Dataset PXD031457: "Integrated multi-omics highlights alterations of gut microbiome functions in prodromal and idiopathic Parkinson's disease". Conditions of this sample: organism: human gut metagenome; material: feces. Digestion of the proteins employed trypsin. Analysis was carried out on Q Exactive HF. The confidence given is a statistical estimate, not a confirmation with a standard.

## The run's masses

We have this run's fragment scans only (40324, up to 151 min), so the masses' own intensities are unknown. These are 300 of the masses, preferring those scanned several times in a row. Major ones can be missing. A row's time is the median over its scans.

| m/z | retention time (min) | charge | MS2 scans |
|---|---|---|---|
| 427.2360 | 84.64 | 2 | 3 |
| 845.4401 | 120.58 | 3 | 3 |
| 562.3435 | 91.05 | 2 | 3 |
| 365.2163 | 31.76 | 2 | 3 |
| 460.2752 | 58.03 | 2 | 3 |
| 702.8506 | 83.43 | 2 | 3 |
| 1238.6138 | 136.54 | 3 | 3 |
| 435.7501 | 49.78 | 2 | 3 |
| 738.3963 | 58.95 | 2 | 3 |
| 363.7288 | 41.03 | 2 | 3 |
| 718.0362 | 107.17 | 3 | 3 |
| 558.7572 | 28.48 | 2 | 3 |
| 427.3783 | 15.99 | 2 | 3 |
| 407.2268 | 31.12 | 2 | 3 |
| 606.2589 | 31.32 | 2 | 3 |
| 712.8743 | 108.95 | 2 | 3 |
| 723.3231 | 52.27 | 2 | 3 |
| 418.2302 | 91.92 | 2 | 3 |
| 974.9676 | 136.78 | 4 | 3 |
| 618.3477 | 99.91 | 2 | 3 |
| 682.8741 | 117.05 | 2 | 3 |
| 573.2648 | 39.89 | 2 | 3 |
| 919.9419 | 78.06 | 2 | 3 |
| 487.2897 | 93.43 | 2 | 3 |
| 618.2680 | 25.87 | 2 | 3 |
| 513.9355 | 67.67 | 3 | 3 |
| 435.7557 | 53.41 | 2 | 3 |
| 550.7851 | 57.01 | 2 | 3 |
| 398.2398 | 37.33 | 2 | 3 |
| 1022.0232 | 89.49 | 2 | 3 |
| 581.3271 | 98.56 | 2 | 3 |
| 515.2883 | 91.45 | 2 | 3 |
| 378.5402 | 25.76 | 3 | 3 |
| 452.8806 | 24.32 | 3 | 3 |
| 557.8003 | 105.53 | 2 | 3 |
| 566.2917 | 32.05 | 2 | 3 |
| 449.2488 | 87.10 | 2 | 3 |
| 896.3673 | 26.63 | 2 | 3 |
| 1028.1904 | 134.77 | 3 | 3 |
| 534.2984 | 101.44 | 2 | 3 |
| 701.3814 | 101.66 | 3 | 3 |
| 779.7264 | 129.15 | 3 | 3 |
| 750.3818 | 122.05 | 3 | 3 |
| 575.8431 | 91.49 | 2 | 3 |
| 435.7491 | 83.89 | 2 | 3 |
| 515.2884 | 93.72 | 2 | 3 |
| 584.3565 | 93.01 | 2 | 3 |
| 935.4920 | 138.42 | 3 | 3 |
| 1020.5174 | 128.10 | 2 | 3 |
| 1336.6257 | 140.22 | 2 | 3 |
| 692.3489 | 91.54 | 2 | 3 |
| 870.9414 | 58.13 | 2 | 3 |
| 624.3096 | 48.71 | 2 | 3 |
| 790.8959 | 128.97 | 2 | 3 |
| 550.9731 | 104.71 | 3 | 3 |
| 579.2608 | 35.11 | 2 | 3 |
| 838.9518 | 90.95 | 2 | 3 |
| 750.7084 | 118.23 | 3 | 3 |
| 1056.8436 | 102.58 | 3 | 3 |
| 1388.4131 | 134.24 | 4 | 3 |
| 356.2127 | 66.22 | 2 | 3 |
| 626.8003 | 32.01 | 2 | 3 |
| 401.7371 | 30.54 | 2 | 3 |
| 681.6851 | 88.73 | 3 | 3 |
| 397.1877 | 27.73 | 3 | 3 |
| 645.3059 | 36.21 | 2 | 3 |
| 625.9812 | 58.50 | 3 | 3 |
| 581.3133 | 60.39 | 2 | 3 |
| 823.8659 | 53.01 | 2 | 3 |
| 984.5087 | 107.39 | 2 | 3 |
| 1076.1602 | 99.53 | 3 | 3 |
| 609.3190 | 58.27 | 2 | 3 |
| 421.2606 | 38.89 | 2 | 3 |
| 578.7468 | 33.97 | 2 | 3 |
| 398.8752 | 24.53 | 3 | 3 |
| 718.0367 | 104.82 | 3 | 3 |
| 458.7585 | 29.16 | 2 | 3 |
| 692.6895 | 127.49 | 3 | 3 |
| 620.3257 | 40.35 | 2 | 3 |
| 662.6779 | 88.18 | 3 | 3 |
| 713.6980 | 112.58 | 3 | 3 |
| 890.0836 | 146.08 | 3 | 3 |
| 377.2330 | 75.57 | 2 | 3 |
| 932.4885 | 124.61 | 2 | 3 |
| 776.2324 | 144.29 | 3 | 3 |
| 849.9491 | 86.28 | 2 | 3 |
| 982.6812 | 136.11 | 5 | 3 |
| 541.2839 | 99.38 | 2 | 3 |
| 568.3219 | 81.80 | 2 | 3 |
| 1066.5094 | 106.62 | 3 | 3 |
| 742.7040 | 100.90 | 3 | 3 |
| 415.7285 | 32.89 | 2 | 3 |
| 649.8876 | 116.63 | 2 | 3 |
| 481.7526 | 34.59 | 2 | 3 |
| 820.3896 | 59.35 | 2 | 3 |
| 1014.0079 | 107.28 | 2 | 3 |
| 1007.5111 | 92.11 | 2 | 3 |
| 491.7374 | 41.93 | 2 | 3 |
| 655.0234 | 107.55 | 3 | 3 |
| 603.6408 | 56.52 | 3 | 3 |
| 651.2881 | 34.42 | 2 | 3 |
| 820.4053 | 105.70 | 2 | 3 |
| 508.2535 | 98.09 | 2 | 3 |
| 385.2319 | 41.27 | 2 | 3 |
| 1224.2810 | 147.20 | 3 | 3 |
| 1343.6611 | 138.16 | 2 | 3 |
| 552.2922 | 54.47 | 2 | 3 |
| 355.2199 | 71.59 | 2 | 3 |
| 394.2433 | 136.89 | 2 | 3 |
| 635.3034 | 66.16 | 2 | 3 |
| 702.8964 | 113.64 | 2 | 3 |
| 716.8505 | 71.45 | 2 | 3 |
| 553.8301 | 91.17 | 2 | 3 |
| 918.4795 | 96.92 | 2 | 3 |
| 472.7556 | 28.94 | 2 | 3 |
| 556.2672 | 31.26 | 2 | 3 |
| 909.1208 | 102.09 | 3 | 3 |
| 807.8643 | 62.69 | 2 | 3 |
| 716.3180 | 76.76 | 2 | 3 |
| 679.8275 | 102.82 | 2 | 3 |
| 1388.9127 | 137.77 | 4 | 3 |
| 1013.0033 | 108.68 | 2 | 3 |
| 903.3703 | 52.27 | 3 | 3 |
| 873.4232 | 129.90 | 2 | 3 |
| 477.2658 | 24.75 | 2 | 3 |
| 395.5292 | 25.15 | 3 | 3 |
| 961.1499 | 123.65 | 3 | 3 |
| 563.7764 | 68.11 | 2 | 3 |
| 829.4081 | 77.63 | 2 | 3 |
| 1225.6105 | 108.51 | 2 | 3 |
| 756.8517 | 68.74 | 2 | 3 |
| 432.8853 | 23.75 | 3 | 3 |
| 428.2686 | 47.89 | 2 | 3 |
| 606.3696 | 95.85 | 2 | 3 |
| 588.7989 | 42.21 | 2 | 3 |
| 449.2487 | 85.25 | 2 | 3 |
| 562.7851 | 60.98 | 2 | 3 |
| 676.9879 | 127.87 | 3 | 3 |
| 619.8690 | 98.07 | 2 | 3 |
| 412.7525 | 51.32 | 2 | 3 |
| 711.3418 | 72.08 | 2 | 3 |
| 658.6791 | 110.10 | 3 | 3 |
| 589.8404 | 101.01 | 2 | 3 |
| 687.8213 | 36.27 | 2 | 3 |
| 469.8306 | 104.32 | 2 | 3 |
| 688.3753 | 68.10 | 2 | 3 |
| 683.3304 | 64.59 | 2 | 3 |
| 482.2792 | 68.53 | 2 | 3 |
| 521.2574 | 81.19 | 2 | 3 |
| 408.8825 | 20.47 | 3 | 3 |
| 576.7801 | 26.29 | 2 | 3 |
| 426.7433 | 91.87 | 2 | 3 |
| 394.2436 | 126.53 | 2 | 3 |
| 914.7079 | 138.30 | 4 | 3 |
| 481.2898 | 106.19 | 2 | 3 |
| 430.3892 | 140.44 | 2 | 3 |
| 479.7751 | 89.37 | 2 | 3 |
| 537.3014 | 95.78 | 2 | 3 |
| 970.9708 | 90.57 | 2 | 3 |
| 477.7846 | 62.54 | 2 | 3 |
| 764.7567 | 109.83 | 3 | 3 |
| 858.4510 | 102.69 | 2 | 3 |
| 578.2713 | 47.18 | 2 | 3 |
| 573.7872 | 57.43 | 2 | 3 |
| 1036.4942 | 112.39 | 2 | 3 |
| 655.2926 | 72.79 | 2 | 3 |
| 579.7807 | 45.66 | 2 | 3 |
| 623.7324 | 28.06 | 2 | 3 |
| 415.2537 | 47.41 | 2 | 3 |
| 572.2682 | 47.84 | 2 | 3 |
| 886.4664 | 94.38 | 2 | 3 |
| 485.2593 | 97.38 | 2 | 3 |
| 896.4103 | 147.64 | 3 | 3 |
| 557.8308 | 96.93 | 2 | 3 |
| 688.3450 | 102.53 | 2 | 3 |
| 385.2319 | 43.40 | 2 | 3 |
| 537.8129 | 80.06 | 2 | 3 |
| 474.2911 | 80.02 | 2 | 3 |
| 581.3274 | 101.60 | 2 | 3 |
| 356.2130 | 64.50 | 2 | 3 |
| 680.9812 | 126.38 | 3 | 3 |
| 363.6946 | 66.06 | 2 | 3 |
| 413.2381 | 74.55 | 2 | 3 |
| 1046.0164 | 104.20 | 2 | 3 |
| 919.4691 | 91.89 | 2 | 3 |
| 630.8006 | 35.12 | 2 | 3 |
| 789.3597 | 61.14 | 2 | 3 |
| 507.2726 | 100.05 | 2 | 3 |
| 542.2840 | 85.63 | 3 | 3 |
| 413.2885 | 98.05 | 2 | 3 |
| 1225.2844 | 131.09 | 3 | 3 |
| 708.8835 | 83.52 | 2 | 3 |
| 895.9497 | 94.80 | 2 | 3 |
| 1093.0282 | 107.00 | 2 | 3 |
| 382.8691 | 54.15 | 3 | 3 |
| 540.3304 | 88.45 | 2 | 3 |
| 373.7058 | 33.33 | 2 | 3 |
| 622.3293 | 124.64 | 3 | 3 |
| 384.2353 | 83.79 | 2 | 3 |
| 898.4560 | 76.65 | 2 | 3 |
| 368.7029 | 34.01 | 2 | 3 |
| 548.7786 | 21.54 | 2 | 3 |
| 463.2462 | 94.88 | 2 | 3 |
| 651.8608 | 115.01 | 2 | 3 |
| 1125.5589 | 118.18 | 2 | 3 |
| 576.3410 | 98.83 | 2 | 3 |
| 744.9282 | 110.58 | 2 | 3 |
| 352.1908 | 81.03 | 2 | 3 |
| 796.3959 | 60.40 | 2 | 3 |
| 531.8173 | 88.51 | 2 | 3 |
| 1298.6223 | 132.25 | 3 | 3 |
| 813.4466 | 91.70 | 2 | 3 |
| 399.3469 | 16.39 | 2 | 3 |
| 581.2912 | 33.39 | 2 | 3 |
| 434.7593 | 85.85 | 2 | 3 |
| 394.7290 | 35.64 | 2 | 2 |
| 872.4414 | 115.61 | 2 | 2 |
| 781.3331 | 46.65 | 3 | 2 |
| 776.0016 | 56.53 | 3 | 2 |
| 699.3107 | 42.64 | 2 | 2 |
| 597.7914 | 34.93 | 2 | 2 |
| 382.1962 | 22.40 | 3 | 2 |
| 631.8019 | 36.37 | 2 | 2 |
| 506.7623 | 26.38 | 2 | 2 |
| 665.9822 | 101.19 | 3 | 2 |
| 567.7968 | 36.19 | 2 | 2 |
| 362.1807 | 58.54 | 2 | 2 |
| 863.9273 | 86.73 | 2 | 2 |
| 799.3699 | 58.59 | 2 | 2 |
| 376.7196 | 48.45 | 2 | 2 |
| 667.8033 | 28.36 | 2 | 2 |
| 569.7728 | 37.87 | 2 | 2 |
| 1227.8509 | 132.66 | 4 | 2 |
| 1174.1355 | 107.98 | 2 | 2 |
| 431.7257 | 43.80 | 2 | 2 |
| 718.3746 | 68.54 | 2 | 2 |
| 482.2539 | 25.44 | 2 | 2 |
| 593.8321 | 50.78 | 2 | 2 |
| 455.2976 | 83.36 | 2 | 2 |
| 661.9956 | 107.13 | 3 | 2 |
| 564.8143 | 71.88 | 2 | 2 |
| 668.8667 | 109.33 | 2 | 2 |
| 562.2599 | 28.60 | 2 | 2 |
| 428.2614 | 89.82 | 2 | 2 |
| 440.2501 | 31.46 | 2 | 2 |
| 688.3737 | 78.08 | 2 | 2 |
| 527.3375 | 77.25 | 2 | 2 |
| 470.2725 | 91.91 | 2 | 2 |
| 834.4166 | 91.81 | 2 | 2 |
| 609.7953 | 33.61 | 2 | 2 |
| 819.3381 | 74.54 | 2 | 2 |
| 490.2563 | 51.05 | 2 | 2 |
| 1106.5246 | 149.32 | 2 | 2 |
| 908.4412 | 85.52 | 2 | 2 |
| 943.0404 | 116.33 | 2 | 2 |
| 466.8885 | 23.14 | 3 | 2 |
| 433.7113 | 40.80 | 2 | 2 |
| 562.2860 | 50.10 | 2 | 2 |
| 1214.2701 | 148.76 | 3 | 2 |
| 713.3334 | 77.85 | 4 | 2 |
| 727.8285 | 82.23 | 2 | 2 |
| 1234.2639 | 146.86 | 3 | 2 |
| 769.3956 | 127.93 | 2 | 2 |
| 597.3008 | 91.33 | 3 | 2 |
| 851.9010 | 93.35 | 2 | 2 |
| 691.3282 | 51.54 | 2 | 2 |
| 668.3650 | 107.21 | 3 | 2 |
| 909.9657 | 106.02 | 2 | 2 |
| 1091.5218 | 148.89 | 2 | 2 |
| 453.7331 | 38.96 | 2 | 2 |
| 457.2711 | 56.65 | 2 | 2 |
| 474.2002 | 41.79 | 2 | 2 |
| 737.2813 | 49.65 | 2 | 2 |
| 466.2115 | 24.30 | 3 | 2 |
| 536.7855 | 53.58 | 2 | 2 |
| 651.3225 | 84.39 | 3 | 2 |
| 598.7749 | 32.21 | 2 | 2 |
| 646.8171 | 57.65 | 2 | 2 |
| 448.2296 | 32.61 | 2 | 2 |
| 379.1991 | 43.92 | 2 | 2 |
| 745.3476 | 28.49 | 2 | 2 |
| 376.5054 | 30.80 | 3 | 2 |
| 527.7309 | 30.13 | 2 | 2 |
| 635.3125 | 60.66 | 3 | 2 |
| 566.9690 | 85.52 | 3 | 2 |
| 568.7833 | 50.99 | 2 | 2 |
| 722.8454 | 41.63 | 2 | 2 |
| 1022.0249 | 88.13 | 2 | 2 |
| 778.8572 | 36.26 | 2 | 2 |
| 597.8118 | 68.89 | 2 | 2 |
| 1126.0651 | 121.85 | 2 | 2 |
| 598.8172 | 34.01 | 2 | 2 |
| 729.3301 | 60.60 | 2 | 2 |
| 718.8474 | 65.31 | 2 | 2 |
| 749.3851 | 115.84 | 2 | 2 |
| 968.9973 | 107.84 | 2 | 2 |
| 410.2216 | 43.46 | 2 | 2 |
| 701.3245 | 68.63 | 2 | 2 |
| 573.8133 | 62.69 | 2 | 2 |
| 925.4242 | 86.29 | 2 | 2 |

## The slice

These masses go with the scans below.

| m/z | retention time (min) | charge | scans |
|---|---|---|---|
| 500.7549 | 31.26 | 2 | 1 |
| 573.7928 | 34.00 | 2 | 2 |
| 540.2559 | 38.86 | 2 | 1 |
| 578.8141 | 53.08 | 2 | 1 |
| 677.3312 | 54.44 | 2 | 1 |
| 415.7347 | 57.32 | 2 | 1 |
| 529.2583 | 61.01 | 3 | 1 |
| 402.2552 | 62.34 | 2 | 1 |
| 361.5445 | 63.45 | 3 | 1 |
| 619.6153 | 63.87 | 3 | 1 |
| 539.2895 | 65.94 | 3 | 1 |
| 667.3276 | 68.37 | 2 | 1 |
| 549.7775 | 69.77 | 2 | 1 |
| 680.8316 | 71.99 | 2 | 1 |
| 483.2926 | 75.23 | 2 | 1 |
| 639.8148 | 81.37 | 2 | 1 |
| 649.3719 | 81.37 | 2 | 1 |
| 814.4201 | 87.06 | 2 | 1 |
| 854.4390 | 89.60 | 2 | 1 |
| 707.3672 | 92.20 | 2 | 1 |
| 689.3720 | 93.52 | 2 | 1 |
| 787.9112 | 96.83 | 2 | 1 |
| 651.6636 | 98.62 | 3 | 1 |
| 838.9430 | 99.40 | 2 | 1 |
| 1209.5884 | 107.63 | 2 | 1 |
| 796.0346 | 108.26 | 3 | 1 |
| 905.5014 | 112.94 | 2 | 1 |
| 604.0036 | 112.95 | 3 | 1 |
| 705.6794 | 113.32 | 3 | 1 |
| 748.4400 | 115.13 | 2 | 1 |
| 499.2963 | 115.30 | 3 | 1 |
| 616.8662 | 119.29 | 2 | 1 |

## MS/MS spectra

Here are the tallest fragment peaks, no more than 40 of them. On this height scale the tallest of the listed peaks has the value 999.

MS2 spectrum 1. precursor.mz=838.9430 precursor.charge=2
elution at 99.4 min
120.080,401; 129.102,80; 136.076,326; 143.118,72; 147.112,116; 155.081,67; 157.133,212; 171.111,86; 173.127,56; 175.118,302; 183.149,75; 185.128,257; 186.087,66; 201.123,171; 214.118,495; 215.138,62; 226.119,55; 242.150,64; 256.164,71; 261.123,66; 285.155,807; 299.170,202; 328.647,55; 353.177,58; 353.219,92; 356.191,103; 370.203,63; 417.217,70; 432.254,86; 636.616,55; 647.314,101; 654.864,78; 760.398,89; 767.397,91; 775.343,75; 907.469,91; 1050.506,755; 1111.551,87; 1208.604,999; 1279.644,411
Plausible peptides:
* VNAIAPGFFITEQNR	95%
Peak assignments: {"175.118": "y(1)", "417.217": "y(3)", "647.314": "y(5)", "760.398": "y(6)", "907.469": "y(7)", "1111.551": "y(9)", "1208.604": "y(10)", "1279.644": "y(11)", "214.118": "b(2)", "285.155": "b(3)", "155.081": "int(PG)", "157.133": "int(AI-CO)", "185.128": "int(AI)", "186.087": "int(NA)", "215.138": "int(IT)", "226.119": "int(APG)", "256.164": "int(AIA)", "299.170": "int(NAI)", "353.219": "int(AIAP)", "370.203": "int(NAIA)", "120.080": "imm. F"}

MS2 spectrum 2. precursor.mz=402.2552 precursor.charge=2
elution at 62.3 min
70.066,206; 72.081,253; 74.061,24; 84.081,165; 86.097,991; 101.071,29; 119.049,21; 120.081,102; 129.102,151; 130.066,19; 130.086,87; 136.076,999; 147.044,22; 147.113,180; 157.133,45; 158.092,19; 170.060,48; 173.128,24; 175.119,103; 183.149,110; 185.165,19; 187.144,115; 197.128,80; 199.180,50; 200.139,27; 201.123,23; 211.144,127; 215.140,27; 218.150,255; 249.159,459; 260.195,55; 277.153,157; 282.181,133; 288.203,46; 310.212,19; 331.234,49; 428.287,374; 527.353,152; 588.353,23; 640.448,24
Plausible peptides:
* YIVPIAK	99%
Peak assignments: {"147.113": "y(1)", "218.150": "y(2)", "331.234": "y(3)", "428.287": "y(4)", "527.353": "y(5)", "277.153": "b(2)", "129.102": "y(1)-H2O", "130.086": "y(1)-NH3", "200.139": "y(2)-H2O", "201.123": "y(2)-NH3", "249.159": "a(2)", "183.149": "int(PI-CO)", "197.128": "int(VP)", "211.144": "int(PI)", "282.181": "int(PIA)", "310.212": "int(IVP)", "70.066": "imm. P", "72.081": "imm. V", "84.081": "imm. K-NH3", "86.097": "imm. L/I", "136.076": "imm. Y"}

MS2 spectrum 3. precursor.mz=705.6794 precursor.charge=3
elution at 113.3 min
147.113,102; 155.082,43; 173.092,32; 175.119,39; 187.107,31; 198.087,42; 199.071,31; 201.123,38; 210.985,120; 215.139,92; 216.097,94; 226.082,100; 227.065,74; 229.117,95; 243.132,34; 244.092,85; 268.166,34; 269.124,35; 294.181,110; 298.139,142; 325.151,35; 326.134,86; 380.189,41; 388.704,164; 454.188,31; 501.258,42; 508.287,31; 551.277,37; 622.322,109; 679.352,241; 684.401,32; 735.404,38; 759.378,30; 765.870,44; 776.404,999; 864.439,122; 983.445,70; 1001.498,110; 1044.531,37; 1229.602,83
Plausible peptides:
* QDVELTAEDLHELAEQFK	99%
Peak assignments: {"147.113": "y(1)", "294.181": "y(2)", "551.277": "y(4)", "622.322": "y(5)", "735.404": "y(6)", "864.439": "y(7)", "1001.498": "y(8)", "501.258": "y(8)²⁺", "1229.602": "y(10)", "765.870": "y(13)²⁺", "244.092": "b(2)", "226.082": "b(2)-H2O", "227.065": "b(2)-NH3", "325.151": "b(3)-H2O", "326.134": "b(3)-NH3", "454.188": "b(4)-H2O", "983.445": "b(9)-H2O", "216.097": "a(2)", "380.189": "int(LHE)"}

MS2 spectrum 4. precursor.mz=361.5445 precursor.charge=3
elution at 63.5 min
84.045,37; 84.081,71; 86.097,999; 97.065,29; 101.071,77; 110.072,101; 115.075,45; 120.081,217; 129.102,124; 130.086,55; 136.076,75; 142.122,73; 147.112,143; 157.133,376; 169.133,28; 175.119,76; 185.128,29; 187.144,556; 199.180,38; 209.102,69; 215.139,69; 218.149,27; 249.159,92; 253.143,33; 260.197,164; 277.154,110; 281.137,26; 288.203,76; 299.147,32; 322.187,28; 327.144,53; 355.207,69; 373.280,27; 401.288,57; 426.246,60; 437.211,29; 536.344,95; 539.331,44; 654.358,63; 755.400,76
Plausible peptides:
* TIITDIAHAK	99%
Peak assignments: {"147.112": "y(1)", "218.149": "y(2)", "355.207": "y(3)", "426.246": "y(4)", "539.331": "y(5)", "654.358": "y(6)", "755.400": "y(7)", "215.139": "b(2)", "129.102": "y(1)-H2O", "130.086": "y(1)-NH3", "187.144": "a(2)", "157.133": "int(IA-CO)", "185.128": "int(IA)", "209.102": "int(AH)", "322.187": "int(IAH)", "437.211": "int(DIAH)", "84.081": "imm. K-NH3", "86.097": "imm. L/I", "110.072": "imm. H"}

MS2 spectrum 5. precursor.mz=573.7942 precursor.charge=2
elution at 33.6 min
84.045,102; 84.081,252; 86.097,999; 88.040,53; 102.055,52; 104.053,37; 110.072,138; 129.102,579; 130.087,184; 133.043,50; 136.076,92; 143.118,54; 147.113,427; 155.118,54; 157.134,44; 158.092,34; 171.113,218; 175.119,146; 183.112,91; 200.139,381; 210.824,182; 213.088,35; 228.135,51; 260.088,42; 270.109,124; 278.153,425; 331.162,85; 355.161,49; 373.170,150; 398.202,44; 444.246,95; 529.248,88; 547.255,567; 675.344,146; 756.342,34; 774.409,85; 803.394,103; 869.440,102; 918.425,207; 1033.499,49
Plausible peptides:
* LGSDVKPGDMK	99%
Peak assignments: {"147.113": "y(1)", "278.153": "y(2)", "547.255": "y(5)", "675.344": "y(6)", "774.409": "y(7)", "1033.499": "y(10)", "171.113": "b(2)", "373.170": "b(4)", "869.440": "b(9)", "129.102": "y(1)-H2O", "130.087": "y(1)-NH3", "529.248": "y(5)-H2O", "355.161": "b(4)-H2O", "143.118": "a(2)", "260.088": "int(GSD)", "270.109": "int(PGD)", "398.202": "int(KPGD)", "84.081": "imm. K-NH3", "86.097": "imm. L/I", "88.040": "imm. D", "104.053": "imm. M"}

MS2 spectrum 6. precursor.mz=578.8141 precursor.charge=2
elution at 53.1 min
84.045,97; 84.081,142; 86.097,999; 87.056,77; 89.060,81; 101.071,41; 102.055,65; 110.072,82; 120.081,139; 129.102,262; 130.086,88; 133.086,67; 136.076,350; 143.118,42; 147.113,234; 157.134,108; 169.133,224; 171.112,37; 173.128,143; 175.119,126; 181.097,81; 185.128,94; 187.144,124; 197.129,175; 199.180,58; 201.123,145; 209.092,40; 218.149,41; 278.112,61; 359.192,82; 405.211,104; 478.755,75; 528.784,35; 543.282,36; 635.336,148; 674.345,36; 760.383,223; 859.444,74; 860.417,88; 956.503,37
Plausible peptides:
* LSPVSLNSPDK	90%
Peak assignments: {"147.113": "y(1)", "359.192": "y(3)", "760.383": "y(7)", "859.444": "y(8)", "956.503": "y(9)", "478.755": "y(9)²⁺", "201.123": "b(2)", "129.102": "y(1)-H2O", "130.086": "y(1)-NH3", "173.128": "a(2)", "169.133": "int(PV-CO)", "197.129": "int(PV)", "84.081": "imm. K-NH3", "86.097": "imm. L/I", "87.056": "imm. N"}

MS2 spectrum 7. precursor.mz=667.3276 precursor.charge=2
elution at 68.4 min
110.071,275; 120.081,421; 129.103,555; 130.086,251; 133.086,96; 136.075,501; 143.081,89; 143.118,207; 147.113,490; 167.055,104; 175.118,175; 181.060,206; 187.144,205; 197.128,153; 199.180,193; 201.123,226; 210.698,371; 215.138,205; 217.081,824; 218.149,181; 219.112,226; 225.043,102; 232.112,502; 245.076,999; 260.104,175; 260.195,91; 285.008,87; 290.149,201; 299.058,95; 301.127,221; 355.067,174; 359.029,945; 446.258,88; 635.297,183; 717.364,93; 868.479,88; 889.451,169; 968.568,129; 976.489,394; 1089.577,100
Plausible peptides:
* DELSSENLDALK	99%
Peak assignments: {"147.113": "y(1)", "260.195": "y(2)", "446.258": "y(4)", "889.451": "y(8)", "976.489": "y(9)", "1089.577": "y(10)", "245.076": "b(2)", "129.103": "y(1)-H2O", "130.086": "y(1)-NH3", "217.081": "a(2)"}

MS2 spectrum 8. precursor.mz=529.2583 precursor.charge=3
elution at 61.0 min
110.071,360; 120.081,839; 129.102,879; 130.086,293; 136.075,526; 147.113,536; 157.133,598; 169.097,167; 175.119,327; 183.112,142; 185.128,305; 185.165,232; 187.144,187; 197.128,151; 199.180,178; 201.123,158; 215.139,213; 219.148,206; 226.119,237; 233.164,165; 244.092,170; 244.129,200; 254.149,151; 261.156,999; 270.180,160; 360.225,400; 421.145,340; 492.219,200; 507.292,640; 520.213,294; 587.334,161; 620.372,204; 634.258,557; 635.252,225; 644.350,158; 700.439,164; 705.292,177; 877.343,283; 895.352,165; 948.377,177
Plausible peptides:
* EGDHVNAGDALFVNK	90%
Peak assignments: {"147.113": "y(1)", "261.156": "y(2)", "360.225": "y(3)", "507.292": "y(4)", "254.149": "y(4)²⁺", "620.372": "y(5)", "895.352": "b(9)", "129.102": "y(1)-H2O", "130.086": "y(1)-NH3", "244.129": "y(2)-NH3", "421.145": "b(4)-H2O", "520.213": "b(5)-H2O", "634.258": "b(6)-H2O", "705.292": "b(7)-H2O", "877.343": "b(9)-H2O", "948.377": "b(10)-H2O", "157.133": "int(AL-CO)", "185.128": "int(AL)", "244.092": "int(AGD)", "110.071": "imm. H", "120.081": "imm. F", "635.252": "b(6)-H2O+i"}

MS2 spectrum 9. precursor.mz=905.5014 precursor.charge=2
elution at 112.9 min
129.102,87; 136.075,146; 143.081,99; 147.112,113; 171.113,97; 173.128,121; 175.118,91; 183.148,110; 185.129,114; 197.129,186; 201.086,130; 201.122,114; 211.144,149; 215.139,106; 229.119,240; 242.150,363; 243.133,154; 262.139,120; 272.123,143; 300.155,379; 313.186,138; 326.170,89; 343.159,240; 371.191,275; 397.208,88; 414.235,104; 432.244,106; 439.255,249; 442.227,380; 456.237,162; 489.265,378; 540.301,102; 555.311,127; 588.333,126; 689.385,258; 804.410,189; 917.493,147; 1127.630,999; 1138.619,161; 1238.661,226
Plausible peptides:
* AAVEALQPIIDTVGGIDK	99%
Peak assignments: {"147.112": "y(1)", "262.139": "y(2)", "432.244": "y(4)", "489.265": "y(5)", "588.333": "y(6)", "689.385": "y(7)", "804.410": "y(8)", "917.493": "y(9)", "1127.630": "y(11)", "143.081": "b(2)", "242.150": "b(3)", "371.191": "b(4)", "442.227": "b(5)", "555.311": "b(6)", "129.102": "y(1)-H2O", "414.235": "y(4)-H2O", "1238.661": "y(12)-NH3", "171.113": "int(AV)", "173.128": "int(TV-CO)", "183.148": "int(PI-CO)", "185.129": "int(AL)", "201.086": "int(EA)", "201.122": "int(TV)", "211.144": "int(PI)", "229.119": "int(VE)", "300.155": "int(AVE)", "313.186": "int(ALQ)", "343.159": "int(GGID)", "439.255": "int(PIID)", "540.301": "int(PIIDT)"}

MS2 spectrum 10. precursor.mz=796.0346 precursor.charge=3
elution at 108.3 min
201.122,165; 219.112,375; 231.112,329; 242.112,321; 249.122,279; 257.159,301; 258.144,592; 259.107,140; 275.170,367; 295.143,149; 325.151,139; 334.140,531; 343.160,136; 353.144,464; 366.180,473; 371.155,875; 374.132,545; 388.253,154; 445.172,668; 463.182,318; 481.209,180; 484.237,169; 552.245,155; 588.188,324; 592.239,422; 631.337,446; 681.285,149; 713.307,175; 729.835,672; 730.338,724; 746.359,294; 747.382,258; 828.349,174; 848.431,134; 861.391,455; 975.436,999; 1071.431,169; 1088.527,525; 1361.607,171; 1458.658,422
Plausible peptides:
* EFDAFFAVPGSEINDDNEIQK selected as M+1	99%
Peak assignments: {"275.170": "y(2)", "388.253": "y(3)", "631.337": "y(5)", "746.359": "y(6)", "861.391": "y(7)", "975.436": "y(8)", "1088.527": "y(9)", "1361.607": "y(12)", "1458.658": "y(13)", "729.835": "y(13)²⁺", "463.182": "b(4)", "828.349": "b(7)", "257.159": "y(2)-H2O", "258.144": "y(2)-NH3", "259.107": "b(2)-H2O", "374.132": "b(3)-H2O", "445.172": "b(4)-H2O", "592.239": "b(5)-H2O", "249.122": "a(2)", "219.112": "int(AF)", "242.112": "int(PGS)", "295.143": "int(FF)", "334.140": "int(FDA)", "343.160": "int(IND)", "366.180": "int(AFF)", "371.155": "int(PGSE)", "481.209": "int(FDAF)", "484.237": "int(PGSEI)", "730.338": "y(13)²⁺+i"}

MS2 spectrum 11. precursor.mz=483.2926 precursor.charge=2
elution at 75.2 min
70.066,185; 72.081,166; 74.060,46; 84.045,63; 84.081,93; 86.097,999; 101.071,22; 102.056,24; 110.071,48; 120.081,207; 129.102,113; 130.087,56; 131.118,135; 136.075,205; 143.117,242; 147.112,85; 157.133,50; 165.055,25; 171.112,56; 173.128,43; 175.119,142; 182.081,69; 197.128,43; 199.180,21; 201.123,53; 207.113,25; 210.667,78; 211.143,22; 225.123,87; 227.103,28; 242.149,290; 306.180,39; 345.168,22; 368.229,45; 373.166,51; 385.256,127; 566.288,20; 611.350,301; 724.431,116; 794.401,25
Plausible peptides:
* LQLPEPIR	99%
Peak assignments: {"175.119": "y(1)", "385.256": "y(3)", "611.350": "y(5)", "306.180": "y(5)²⁺", "724.431": "y(6)", "242.149": "b(2)", "368.229": "y(3)-NH3", "225.123": "b(2)-NH3", "211.143": "int(LP)", "227.103": "int(PE)", "70.066": "imm. P", "84.045": "imm. E-H2O", "86.097": "imm. L/I", "101.071": "imm. Q", "102.056": "imm. E"}

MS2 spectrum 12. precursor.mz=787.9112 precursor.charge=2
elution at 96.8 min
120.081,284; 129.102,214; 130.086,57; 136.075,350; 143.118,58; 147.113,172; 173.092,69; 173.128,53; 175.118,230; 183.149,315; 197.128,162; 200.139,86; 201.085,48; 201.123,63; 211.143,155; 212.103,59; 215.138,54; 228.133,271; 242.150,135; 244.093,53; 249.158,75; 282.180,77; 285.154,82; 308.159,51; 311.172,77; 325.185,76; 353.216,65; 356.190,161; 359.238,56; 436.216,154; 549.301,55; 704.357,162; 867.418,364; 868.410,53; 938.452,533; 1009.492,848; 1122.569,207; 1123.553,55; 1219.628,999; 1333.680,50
Plausible peptides:
* AGLNPIAAYSEEALR	99%
Peak assignments: {"175.118": "y(1)", "359.238": "y(3)", "704.357": "y(6)", "867.418": "y(7)", "938.452": "y(8)", "1009.492": "y(9)", "1122.569": "y(10)", "1219.628": "y(11)", "1333.680": "y(12)", "242.150": "b(3)", "356.190": "b(4)", "436.216": "b(5)-NH3", "549.301": "b(6)-NH3", "173.092": "int(EA-CO)", "183.149": "int(PI-CO)", "200.139": "int(LN-CO)", "201.085": "int(EA)", "211.143": "int(PI)", "212.103": "int(NP)", "228.133": "int(LN)", "282.180": "int(PIA)", "285.154": "int(GLN)", "325.185": "int(LNP)", "353.216": "int(PIAA)", "136.075": "imm. Y", "868.410": "y(7)+i"}

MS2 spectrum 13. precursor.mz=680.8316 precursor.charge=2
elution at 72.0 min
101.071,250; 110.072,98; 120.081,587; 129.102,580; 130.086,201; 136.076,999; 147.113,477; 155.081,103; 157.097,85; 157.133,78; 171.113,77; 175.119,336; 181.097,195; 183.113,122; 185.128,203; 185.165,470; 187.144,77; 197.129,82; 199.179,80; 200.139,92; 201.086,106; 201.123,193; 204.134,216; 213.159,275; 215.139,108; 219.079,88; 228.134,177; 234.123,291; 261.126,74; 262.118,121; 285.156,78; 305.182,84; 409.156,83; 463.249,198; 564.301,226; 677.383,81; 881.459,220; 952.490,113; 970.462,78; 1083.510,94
Plausible peptides:
* NFM[+15.9949]AGFITGTTGK	99%
Peak assignments: {"147.113": "y(1)", "204.134": "y(2)", "305.182": "y(3)", "463.249": "y(5)", "564.301": "y(6)", "677.383": "y(7)", "881.459": "y(9)", "262.118": "b(2)", "409.156": "b(3)", "129.102": "y(1)-H2O", "130.086": "y(1)-NH3", "234.123": "a(2)", "120.081": "imm. F"}

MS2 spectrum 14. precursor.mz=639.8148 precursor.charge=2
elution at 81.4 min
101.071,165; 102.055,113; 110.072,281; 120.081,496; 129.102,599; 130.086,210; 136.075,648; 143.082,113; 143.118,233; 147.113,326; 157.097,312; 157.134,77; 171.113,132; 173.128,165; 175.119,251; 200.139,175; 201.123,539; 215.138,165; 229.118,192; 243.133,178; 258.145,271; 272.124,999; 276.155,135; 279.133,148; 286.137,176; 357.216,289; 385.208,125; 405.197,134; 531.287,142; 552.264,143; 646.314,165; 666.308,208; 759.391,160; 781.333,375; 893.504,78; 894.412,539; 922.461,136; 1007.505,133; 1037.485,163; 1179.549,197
Plausible peptides:
* VGDILDNFEEK	99%
Peak assignments: {"147.113": "y(1)", "276.155": "y(2)", "405.197": "y(3)", "552.264": "y(4)", "666.308": "y(5)", "781.333": "y(6)", "894.412": "y(7)", "1007.505": "y(8)", "1179.549": "y(10)", "157.097": "b(2)", "272.124": "b(3)", "385.208": "b(4)", "130.086": "y(1)-NH3", "258.145": "y(2)-H2O", "129.102": "a(2)", "357.216": "a(4)", "201.123": "int(DI-CO)", "229.118": "int(DI)", "286.137": "int(GDI)", "102.055": "imm. E", "120.081": "imm. F"}

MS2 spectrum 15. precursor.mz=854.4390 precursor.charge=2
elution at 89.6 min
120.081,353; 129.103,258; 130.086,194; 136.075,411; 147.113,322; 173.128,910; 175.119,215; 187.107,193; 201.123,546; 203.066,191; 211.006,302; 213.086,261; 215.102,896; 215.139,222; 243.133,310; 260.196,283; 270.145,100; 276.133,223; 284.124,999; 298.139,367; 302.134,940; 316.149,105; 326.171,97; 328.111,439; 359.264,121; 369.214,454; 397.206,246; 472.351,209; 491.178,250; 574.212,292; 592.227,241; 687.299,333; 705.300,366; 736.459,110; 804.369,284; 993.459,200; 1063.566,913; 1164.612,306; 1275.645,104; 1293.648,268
Plausible peptides:
* VDSIETPDDYTLVIK	99%
Peak assignments: {"147.113": "y(1)", "260.196": "y(2)", "359.264": "y(3)", "472.351": "y(4)", "736.459": "y(6)", "1063.566": "y(9)", "1164.612": "y(10)", "1293.648": "y(11)", "215.102": "b(2)", "302.134": "b(3)", "129.103": "y(1)-H2O", "130.086": "y(1)-NH3", "1275.645": "y(11)-H2O", "284.124": "b(3)-H2O", "397.206": "b(4)-H2O", "187.107": "a(2)", "173.128": "int(SI-CO)", "201.123": "int(SI)", "203.066": "int(DS)", "213.086": "int(PD)", "215.139": "int(TL)", "243.133": "int(IE)", "298.139": "int(DSI-H2O)", "316.149": "int(DSI)", "328.111": "int(PDD)", "491.178": "int(PDDY)", "592.227": "int(PDDYT)", "705.300": "int(PDDYTL)", "136.075": "imm. Y"}

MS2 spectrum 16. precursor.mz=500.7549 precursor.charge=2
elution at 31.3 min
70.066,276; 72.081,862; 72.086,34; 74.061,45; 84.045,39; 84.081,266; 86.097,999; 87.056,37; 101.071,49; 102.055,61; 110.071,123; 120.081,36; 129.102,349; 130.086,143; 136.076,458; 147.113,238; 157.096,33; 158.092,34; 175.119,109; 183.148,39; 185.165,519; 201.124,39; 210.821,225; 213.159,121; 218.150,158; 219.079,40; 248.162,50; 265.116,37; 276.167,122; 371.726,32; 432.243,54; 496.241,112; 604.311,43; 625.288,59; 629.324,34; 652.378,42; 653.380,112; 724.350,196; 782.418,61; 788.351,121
Plausible peptides:
* VLYETM[+15.9949]TK	99%
Peak assignments: {"147.113": "y(1)", "248.162": "y(2)", "496.241": "y(4)", "625.288": "y(5)", "788.351": "y(6)", "213.159": "b(2)", "129.102": "y(1)-H2O", "130.086": "y(1)-NH3", "432.243": "y(4)-CH4SO", "724.350": "y(6)-CH4SO", "185.165": "a(2)", "72.081": "imm. V", "74.061": "imm. T", "84.045": "imm. E-H2O", "84.081": "imm. K-NH3", "86.097": "imm. L/I", "102.055": "imm. E", "136.076": "imm. Y"}

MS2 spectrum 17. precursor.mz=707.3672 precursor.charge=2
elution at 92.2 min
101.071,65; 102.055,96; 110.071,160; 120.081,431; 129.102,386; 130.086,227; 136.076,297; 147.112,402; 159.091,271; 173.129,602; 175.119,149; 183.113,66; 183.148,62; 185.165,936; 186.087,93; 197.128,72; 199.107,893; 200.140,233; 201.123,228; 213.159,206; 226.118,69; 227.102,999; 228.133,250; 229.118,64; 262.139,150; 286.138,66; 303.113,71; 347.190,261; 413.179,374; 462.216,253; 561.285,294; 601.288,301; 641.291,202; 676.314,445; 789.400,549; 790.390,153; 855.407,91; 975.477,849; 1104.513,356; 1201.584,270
Plausible peptides:
* IVPEWLDVDAEK	99%
Peak assignments: {"147.112": "y(1)", "347.190": "y(3)", "462.216": "y(4)", "561.285": "y(5)", "676.314": "y(6)", "789.400": "y(7)", "975.477": "y(8)", "1104.513": "y(9)", "1201.584": "y(10)", "601.288": "y(10)²⁺", "213.159": "b(2)", "129.102": "y(1)-H2O", "130.086": "y(1)-NH3", "185.165": "a(2)", "197.128": "int(VP)", "199.107": "int(PE-CO)", "201.123": "int(LD-CO)", "227.102": "int(PE)", "229.118": "int(LD)", "286.138": "int(VDA)", "413.179": "int(PEW)", "641.291": "int(PEWLD)", "102.055": "imm. E", "159.091": "imm. W", "790.390": "y(7)+i"}

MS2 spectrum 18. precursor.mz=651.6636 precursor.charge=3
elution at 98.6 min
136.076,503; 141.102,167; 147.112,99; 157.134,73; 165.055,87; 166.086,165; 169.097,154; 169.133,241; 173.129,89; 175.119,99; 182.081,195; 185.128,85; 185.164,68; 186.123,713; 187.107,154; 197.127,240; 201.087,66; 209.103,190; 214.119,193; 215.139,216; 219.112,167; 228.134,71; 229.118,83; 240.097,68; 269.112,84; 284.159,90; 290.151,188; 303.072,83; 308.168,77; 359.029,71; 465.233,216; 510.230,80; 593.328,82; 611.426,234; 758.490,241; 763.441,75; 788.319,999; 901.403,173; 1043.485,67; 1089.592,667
Plausible peptides:
* HAVSDYDIAAFAVKPVSY	99%
Peak assignments: {"182.081": "y(1)", "269.112": "y(2)", "465.233": "y(4)", "593.328": "y(5)", "763.441": "y(7)", "209.103": "b(2)", "308.168": "b(3)", "510.230": "b(5)", "788.319": "b(7)", "901.403": "b(8)", "1043.485": "b(10)", "284.159": "int(PVS)", "290.151": "int(AAF)", "136.076": "imm. Y"}

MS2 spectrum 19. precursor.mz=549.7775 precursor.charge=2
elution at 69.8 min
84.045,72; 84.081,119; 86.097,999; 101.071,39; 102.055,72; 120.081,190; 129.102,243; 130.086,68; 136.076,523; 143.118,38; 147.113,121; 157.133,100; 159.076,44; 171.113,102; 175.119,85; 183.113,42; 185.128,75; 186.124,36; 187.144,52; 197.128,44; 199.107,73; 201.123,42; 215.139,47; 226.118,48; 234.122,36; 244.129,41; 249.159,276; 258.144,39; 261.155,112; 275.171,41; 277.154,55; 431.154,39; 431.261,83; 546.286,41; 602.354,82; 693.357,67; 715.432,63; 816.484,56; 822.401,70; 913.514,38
Plausible peptides:
* LYEFDGLNK	95%
Peak assignments: {"147.113": "y(1)", "261.155": "y(2)", "431.261": "y(4)", "546.286": "y(5)", "693.357": "y(6)", "822.401": "y(7)", "277.154": "b(2)", "129.102": "y(1)-H2O", "130.086": "y(1)-NH3", "244.129": "y(2)-NH3", "249.159": "a(2)", "143.118": "int(GL-CO)", "171.113": "int(GL)", "84.045": "imm. E-H2O", "84.081": "imm. K-NH3", "86.097": "imm. L/I", "102.055": "imm. E", "120.081": "imm. F", "136.076": "imm. Y"}

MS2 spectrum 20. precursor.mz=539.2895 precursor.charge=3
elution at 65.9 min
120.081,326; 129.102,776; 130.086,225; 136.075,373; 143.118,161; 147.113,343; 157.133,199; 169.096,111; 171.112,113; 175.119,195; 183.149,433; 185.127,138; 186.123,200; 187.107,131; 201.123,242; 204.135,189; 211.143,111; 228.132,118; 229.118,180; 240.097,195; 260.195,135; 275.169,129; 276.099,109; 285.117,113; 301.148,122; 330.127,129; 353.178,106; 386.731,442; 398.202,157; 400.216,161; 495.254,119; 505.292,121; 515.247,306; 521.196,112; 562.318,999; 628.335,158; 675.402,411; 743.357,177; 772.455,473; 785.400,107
Plausible peptides:
* GKDVDIDTPIGSGTIK	99%
Peak assignments: {"147.113": "y(1)", "260.195": "y(2)", "505.292": "y(5)", "562.318": "y(6)", "675.402": "y(7)", "772.455": "y(8)", "386.731": "y(8)²⁺", "186.123": "b(2)", "301.148": "b(3)", "400.216": "b(4)", "515.247": "b(5)", "628.335": "b(6)", "743.357": "b(7)", "129.102": "y(1)-H2O", "130.086": "y(1)-NH3", "201.123": "y(4)-NH3²⁺", "169.096": "b(2)-NH3", "143.118": "int(IG-CO)", "171.112": "int(IG)", "183.149": "int(PI-CO)", "211.143": "int(PI)", "229.118": "int(DI)", "330.127": "int(DVD)"}

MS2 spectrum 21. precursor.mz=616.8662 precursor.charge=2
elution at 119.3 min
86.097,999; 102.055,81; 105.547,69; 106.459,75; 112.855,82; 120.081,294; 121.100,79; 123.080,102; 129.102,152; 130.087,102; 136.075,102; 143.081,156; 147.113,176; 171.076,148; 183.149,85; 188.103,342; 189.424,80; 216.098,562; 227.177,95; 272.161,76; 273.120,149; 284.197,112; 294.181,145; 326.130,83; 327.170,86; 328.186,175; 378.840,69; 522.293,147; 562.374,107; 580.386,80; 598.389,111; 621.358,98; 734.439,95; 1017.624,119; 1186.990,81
Plausible peptides:
* NTGLLIVDLFK	99%
Peak assignments: {"147.113": "y(1)", "294.181": "y(2)", "522.293": "y(4)", "621.358": "y(5)", "734.439": "y(6)", "216.098": "b(2)", "273.120": "b(3)", "129.102": "y(1)-H2O", "130.087": "y(1)-NH3", "188.103": "a(2)", "227.177": "int(LL)", "272.161": "int(TGL)", "284.197": "int(GLL)", "328.186": "int(IVD)", "86.097": "imm. L/I", "120.081": "imm. F"}

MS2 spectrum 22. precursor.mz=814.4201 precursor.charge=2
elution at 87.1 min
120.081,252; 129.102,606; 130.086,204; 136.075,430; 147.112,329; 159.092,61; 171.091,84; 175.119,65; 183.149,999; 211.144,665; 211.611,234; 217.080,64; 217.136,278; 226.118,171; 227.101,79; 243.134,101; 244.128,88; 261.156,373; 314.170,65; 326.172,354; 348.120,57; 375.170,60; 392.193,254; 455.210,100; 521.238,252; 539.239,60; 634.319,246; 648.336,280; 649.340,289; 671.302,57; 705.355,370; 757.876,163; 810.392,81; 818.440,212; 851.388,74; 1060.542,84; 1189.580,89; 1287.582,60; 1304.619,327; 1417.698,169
Plausible peptides:
* LPIDENQLALEMNK	99%
Peak assignments: {"147.112": "y(1)", "261.156": "y(2)", "392.193": "y(3)", "521.238": "y(4)", "634.319": "y(5)", "705.355": "y(6)", "818.440": "y(7)", "1060.542": "y(9)", "1189.580": "y(10)", "1304.619": "y(11)", "1417.698": "y(12)", "757.876": "y(13)²⁺", "211.144": "b(2)", "810.392": "b(7)", "129.102": "y(1)-H2O", "130.086": "y(1)-NH3", "244.128": "y(2)-NH3", "375.170": "y(3)-NH3", "1287.582": "y(11)-NH3", "183.149": "a(2)", "243.134": "int(LE)", "314.170": "int(ALE)", "326.172": "int(PID)", "455.210": "int(PIDE)"}

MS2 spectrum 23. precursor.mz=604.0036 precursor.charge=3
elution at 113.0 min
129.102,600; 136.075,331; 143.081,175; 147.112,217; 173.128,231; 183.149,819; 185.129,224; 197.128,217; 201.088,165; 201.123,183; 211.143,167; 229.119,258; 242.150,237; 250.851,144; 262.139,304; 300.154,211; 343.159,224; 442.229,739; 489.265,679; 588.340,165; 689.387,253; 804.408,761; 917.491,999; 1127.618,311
Same neutral mass as scan 9, in a different charge state and at about the same time. Shared peaks include that scan's y(1), y(2), y(5), y(6), y(7), y(8), y(9) and y(11).
Plausible peptides:
* AAVEALQPIIDTVGGIDK	99%
Peak assignments: {"147.112": "y(1)", "262.139": "y(2)", "489.265": "y(5)", "588.340": "y(6)", "689.387": "y(7)", "804.408": "y(8)", "917.491": "y(9)", "1127.618": "y(11)", "143.081": "b(2)", "242.150": "b(3)", "442.229": "b(5)", "129.102": "y(1)-H2O", "173.128": "int(TV-CO)", "183.149": "int(PI-CO)", "185.129": "int(AL)", "201.088": "int(EA)", "201.123": "int(TV)", "211.143": "int(PI)", "229.119": "int(VE)", "300.154": "int(AVE)", "343.159": "int(GGID)"}

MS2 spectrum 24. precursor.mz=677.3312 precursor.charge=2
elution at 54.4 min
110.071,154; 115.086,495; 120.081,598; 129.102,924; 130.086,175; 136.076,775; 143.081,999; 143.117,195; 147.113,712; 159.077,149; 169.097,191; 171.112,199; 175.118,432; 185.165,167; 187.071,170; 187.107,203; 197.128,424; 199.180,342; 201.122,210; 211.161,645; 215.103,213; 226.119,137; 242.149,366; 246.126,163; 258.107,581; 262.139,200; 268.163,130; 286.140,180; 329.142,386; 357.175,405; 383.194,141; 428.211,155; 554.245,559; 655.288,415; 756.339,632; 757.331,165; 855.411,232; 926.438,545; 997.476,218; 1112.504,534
Plausible peptides:
* AAVDAAVTTYEDK	99%
Peak assignments: {"147.113": "y(1)", "262.139": "y(2)", "554.245": "y(4)", "655.288": "y(5)", "756.339": "y(6)", "855.411": "y(7)", "926.438": "y(8)", "997.476": "y(9)", "1112.504": "y(10)", "143.081": "b(2)", "242.149": "b(3)", "357.175": "b(4)", "428.211": "b(5)", "129.102": "y(1)-H2O", "130.086": "y(1)-NH3", "115.086": "a(2)", "143.117": "int(AV-CO)", "159.077": "int(DA-CO)", "171.112": "int(AV)", "187.071": "int(DA)", "187.107": "int(VD-CO)", "201.122": "int(VT)", "215.103": "int(VD)", "258.107": "int(DAA)", "286.140": "int(AVD)", "136.076": "imm. Y", "757.331": "y(6)+i"}

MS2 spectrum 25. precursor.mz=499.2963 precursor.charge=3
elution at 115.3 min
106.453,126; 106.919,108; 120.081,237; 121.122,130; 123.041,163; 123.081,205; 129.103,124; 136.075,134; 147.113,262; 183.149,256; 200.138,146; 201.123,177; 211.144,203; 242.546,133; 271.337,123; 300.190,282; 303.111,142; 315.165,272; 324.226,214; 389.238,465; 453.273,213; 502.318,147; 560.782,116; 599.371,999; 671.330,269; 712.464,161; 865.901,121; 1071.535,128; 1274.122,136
Plausible peptides:
* ISNIQDILPLLEK	99%
Peak assignments: {"147.113": "y(1)", "389.238": "y(3)", "502.318": "y(4)", "599.371": "y(5)", "300.190": "y(5)²⁺", "712.464": "y(6)", "201.123": "b(2)", "315.165": "b(3)", "671.330": "b(6)", "129.103": "y(1)-H2O", "183.149": "int(LP-CO)", "211.144": "int(LP)", "324.226": "int(ILP)", "453.273": "int(PLLE)"}

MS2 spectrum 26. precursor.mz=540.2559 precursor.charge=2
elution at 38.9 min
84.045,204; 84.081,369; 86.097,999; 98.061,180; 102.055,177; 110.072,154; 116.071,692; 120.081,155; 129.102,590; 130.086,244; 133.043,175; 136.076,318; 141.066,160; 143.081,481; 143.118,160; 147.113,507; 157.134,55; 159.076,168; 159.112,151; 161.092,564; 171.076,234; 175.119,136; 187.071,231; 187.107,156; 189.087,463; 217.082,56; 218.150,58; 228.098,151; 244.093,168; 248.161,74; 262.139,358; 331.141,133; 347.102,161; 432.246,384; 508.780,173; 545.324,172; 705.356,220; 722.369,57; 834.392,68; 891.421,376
Plausible peptides:
* STGEC[+57.0215]LGIDK	99%
Peak assignments: {"147.113": "y(1)", "262.139": "y(2)", "432.246": "y(4)", "545.324": "y(5)", "705.356": "y(6)", "834.392": "y(7)", "891.421": "y(8)", "189.087": "b(2)", "129.102": "y(1)-H2O", "130.086": "y(1)-NH3", "171.076": "b(2)-H2O", "228.098": "b(3)-H2O", "161.092": "a(2)", "141.066": "int(TG-H2O)", "159.076": "int(TG)", "187.071": "int(GE)", "331.141": "int(C[+57.0215]LG)", "347.102": "int(GEC[+57.0215])", "84.045": "imm. E-H2O", "84.081": "imm. K-NH3", "86.097": "imm. L/I", "102.055": "imm. E", "133.043": "imm. C(cam)"}

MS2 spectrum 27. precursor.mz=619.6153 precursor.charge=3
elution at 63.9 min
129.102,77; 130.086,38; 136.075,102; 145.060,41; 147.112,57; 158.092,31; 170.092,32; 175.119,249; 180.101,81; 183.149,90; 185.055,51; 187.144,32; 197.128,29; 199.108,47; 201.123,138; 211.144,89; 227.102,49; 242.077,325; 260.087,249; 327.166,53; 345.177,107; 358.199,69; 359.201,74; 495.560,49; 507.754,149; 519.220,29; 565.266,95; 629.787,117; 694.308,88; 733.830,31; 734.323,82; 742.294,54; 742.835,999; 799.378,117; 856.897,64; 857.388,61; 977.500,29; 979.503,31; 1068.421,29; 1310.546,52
Plausible peptides:
* GSDIPEEDRDYYLER	99%
Peak assignments: {"175.119": "y(1)", "507.754": "y(7)²⁺", "565.266": "y(8)²⁺", "629.787": "y(9)²⁺", "694.308": "y(10)²⁺", "742.835": "y(11)²⁺", "799.378": "y(12)²⁺", "856.897": "y(13)²⁺", "145.060": "b(2)", "260.087": "b(3)", "158.092": "y(1)-NH3", "733.830": "y(11)-H2O²⁺", "734.323": "y(11)-NH3²⁺", "242.077": "b(3)-H2O", "183.149": "int(IP-CO)", "199.108": "int(PE-CO)", "211.144": "int(IP)", "227.102": "int(PE)", "742.294": "int(PEEDRD)", "136.075": "imm. Y", "857.388": "y(13)²⁺+i"}

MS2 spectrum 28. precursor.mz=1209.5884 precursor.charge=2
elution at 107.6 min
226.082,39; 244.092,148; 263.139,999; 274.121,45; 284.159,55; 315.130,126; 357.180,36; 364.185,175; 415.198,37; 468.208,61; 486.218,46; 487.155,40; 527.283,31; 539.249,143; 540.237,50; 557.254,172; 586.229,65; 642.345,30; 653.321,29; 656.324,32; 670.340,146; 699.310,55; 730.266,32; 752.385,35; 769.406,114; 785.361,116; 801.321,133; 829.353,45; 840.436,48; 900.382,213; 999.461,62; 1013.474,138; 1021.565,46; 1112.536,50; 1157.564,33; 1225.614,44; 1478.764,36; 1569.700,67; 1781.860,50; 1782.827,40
Plausible peptides:
* EINEALVADKPNC[+57.0215]DVIIC[+57.0215]TPF	98%
Peak assignments: {"263.139": "y(2)", "364.185": "y(3)", "357.180": "b(3)", "486.218": "b(4)", "557.254": "b(5)", "670.340": "b(6)", "769.406": "b(7)", "840.436": "b(8)", "1569.700": "b(14)", "785.361": "b(14)²⁺", "1781.860": "b(16)", "468.208": "b(4)-H2O", "539.249": "b(5)-H2O", "540.237": "b(5)-NH3", "653.321": "b(6)-NH3", "752.385": "b(7)-NH3", "642.345": "a(6)", "226.082": "int(NE-H2O)", "244.092": "int(NE)", "274.121": "int(IC[+57.0215])", "315.130": "int(NEA)", "487.155": "int(PNC[+57.0215]D)", "586.229": "int(PNC[+57.0215]DV)", "699.310": "int(PNC[+57.0215]DVI)"}

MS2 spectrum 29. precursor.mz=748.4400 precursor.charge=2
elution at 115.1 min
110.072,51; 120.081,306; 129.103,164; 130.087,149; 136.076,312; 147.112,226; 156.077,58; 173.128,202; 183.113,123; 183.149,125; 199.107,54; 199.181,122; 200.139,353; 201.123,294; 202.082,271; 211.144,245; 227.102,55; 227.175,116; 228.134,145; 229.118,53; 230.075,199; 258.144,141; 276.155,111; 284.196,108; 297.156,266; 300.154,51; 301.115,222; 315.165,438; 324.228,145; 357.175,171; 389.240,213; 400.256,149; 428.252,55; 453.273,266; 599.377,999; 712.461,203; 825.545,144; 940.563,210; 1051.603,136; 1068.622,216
Same neutral mass as scan 25, in a different charge state and at about the same time. The peaks in common include scan 25's b(2), b(3), y(1), y(3), y(5) and y(6).
Plausible peptides:
* ISNIQDILPLLEK	99%
Peak assignments: {"147.112": "y(1)", "276.155": "y(2)", "389.240": "y(3)", "599.377": "y(5)", "712.461": "y(6)", "825.545": "y(7)", "940.563": "y(8)", "1068.622": "y(9)", "201.123": "b(2)", "315.165": "b(3)", "428.252": "b(4)", "129.103": "y(1)-H2O", "130.087": "y(1)-NH3", "258.144": "y(2)-H2O", "1051.603": "y(9)-NH3", "183.113": "b(2)-H2O", "297.156": "b(3)-H2O", "173.128": "a(2)", "400.256": "a(4)", "183.149": "int(LP-CO)", "199.181": "int(IL-CO)", "200.139": "int(NI-CO)", "202.082": "int(SN)", "211.144": "int(LP)", "227.175": "int(IL)", "228.134": "int(NI)", "229.118": "int(DI)", "324.228": "int(ILP)", "357.175": "int(IQD)", "453.273": "int(PLLE)"}

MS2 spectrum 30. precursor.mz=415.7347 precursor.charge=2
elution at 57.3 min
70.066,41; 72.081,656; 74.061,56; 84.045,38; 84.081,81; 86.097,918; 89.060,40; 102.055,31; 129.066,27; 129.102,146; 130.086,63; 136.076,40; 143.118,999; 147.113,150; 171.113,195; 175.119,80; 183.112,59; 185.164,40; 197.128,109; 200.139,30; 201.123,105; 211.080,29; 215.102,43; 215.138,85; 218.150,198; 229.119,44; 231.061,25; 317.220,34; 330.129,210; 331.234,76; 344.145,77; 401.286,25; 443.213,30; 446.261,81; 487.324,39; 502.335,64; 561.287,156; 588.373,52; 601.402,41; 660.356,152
Plausible peptides:
* AVVDEVAK	98%
Peak assignments: {"147.113": "y(1)", "218.150": "y(2)", "317.220": "y(3)", "446.261": "y(4)", "561.287": "y(5)", "660.356": "y(6)", "171.113": "b(2)", "129.102": "y(1)-H2O", "130.086": "y(1)-NH3", "200.139": "y(2)-H2O", "201.123": "y(2)-NH3", "143.118": "a(2)", "215.102": "int(VD)", "229.119": "int(EV)", "344.145": "int(VDE)", "443.213": "int(VVDE)", "72.081": "imm. V", "84.045": "imm. E-H2O", "84.081": "imm. K-NH3", "102.055": "imm. E"}

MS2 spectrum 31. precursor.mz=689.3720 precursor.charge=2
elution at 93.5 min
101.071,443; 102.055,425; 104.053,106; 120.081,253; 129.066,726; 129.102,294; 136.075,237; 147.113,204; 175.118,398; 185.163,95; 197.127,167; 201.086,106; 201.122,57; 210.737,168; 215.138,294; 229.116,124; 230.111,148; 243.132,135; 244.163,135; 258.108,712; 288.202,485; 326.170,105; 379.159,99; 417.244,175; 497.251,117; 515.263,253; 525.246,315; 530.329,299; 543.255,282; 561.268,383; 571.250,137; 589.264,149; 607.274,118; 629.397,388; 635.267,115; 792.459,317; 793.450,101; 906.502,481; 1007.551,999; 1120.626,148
Plausible peptides:
* GAEITNYVIELR	99%
Peak assignments: {"175.118": "y(1)", "288.202": "y(2)", "417.244": "y(3)", "530.329": "y(4)", "629.397": "y(5)", "792.459": "y(6)", "906.502": "y(7)", "1007.551": "y(8)", "1120.626": "y(9)", "129.066": "b(2)", "258.108": "b(3)", "101.071": "a(2)", "230.111": "a(3)", "197.127": "int(IT-H2O)", "201.086": "int(AE)", "215.138": "int(IT)", "243.132": "int(EI)", "379.159": "int(TNY)", "102.055": "imm. E", "136.075": "imm. Y", "793.450": "y(6)+i"}

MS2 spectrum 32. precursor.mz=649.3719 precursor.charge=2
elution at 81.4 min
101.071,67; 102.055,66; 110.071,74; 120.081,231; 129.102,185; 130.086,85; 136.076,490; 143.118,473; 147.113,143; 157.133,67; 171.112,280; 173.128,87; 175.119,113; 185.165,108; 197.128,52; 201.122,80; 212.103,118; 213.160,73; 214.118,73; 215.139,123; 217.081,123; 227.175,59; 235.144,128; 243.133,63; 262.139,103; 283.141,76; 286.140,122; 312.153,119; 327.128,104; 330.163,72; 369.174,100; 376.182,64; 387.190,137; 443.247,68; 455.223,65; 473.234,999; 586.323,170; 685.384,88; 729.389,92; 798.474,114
Plausible peptides:
* AVDTLIVIPNDK	99%
Peak assignments: {"147.113": "y(1)", "262.139": "y(2)", "376.182": "y(3)", "473.234": "y(4)", "586.323": "y(5)", "685.384": "y(6)", "798.474": "y(7)", "171.112": "b(2)", "286.140": "b(3)", "387.190": "b(4)", "129.102": "y(1)-H2O", "130.086": "y(1)-NH3", "455.223": "y(4)-H2O", "369.174": "b(4)-H2O", "143.118": "a(2)", "185.165": "int(IV-CO)", "197.128": "int(TL-H2O)", "212.103": "int(PN)", "213.160": "int(IV)", "215.139": "int(TL)", "217.081": "int(DT)", "227.175": "int(LI)", "312.153": "int(DTL-H2O)", "327.128": "int(PND)", "330.163": "int(DTL)", "443.247": "int(DTLI)"}

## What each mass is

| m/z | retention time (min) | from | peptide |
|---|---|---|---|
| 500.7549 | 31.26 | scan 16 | VLYETM[+15.9949]TK |
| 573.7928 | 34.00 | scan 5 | LGSDVKPGDMK |
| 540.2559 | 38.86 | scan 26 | STGEC[+57.0215]LGIDK |
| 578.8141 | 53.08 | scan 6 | LSPVSLNSPDK |
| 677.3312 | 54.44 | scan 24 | AAVDAAVTTYEDK |
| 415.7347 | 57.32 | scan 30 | AVVDEVAK |
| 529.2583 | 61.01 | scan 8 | EGDHVNAGDALFVNK |
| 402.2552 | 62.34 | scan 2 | YIVPIAK |
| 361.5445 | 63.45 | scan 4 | TIITDIAHAK |
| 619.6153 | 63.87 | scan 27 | GSDIPEEDRDYYLER |
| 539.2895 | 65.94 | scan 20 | GKDVDIDTPIGSGTIK |
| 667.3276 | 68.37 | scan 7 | DELSSENLDALK |
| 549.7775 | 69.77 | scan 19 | LYEFDGLNK |
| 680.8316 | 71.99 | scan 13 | NFM[+15.9949]AGFITGTTGK |
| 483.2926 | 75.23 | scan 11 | LQLPEPIR |
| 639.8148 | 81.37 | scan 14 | VGDILDNFEEK |
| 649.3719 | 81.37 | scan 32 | AVDTLIVIPNDK |
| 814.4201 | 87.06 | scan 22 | LPIDENQLALEMNK |
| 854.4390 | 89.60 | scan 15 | VDSIETPDDYTLVIK |
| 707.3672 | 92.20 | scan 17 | IVPEWLDVDAEK |
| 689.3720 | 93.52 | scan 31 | GAEITNYVIELR |
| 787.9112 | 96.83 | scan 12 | AGLNPIAAYSEEALR |
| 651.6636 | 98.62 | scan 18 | HAVSDYDIAAFAVKPVSY |
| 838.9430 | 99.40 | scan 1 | VNAIAPGFFITEQNR |
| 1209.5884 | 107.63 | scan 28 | EINEALVADKPNC[+57.0215]DVIIC[+57.0215]TPF |
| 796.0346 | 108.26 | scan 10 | EFDAFFAVPGSEINDDNEIQK selected as M+1 |
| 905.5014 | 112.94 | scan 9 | AAVEALQPIIDTVGGIDK |
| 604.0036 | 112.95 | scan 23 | AAVEALQPIIDTVGGIDK |
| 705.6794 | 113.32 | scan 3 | QDVELTAEDLHELAEQFK |
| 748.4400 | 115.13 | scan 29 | ISNIQDILPLLEK |
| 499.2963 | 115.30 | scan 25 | ISNIQDILPLLEK |
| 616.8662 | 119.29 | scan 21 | NTGLLIVDLFK |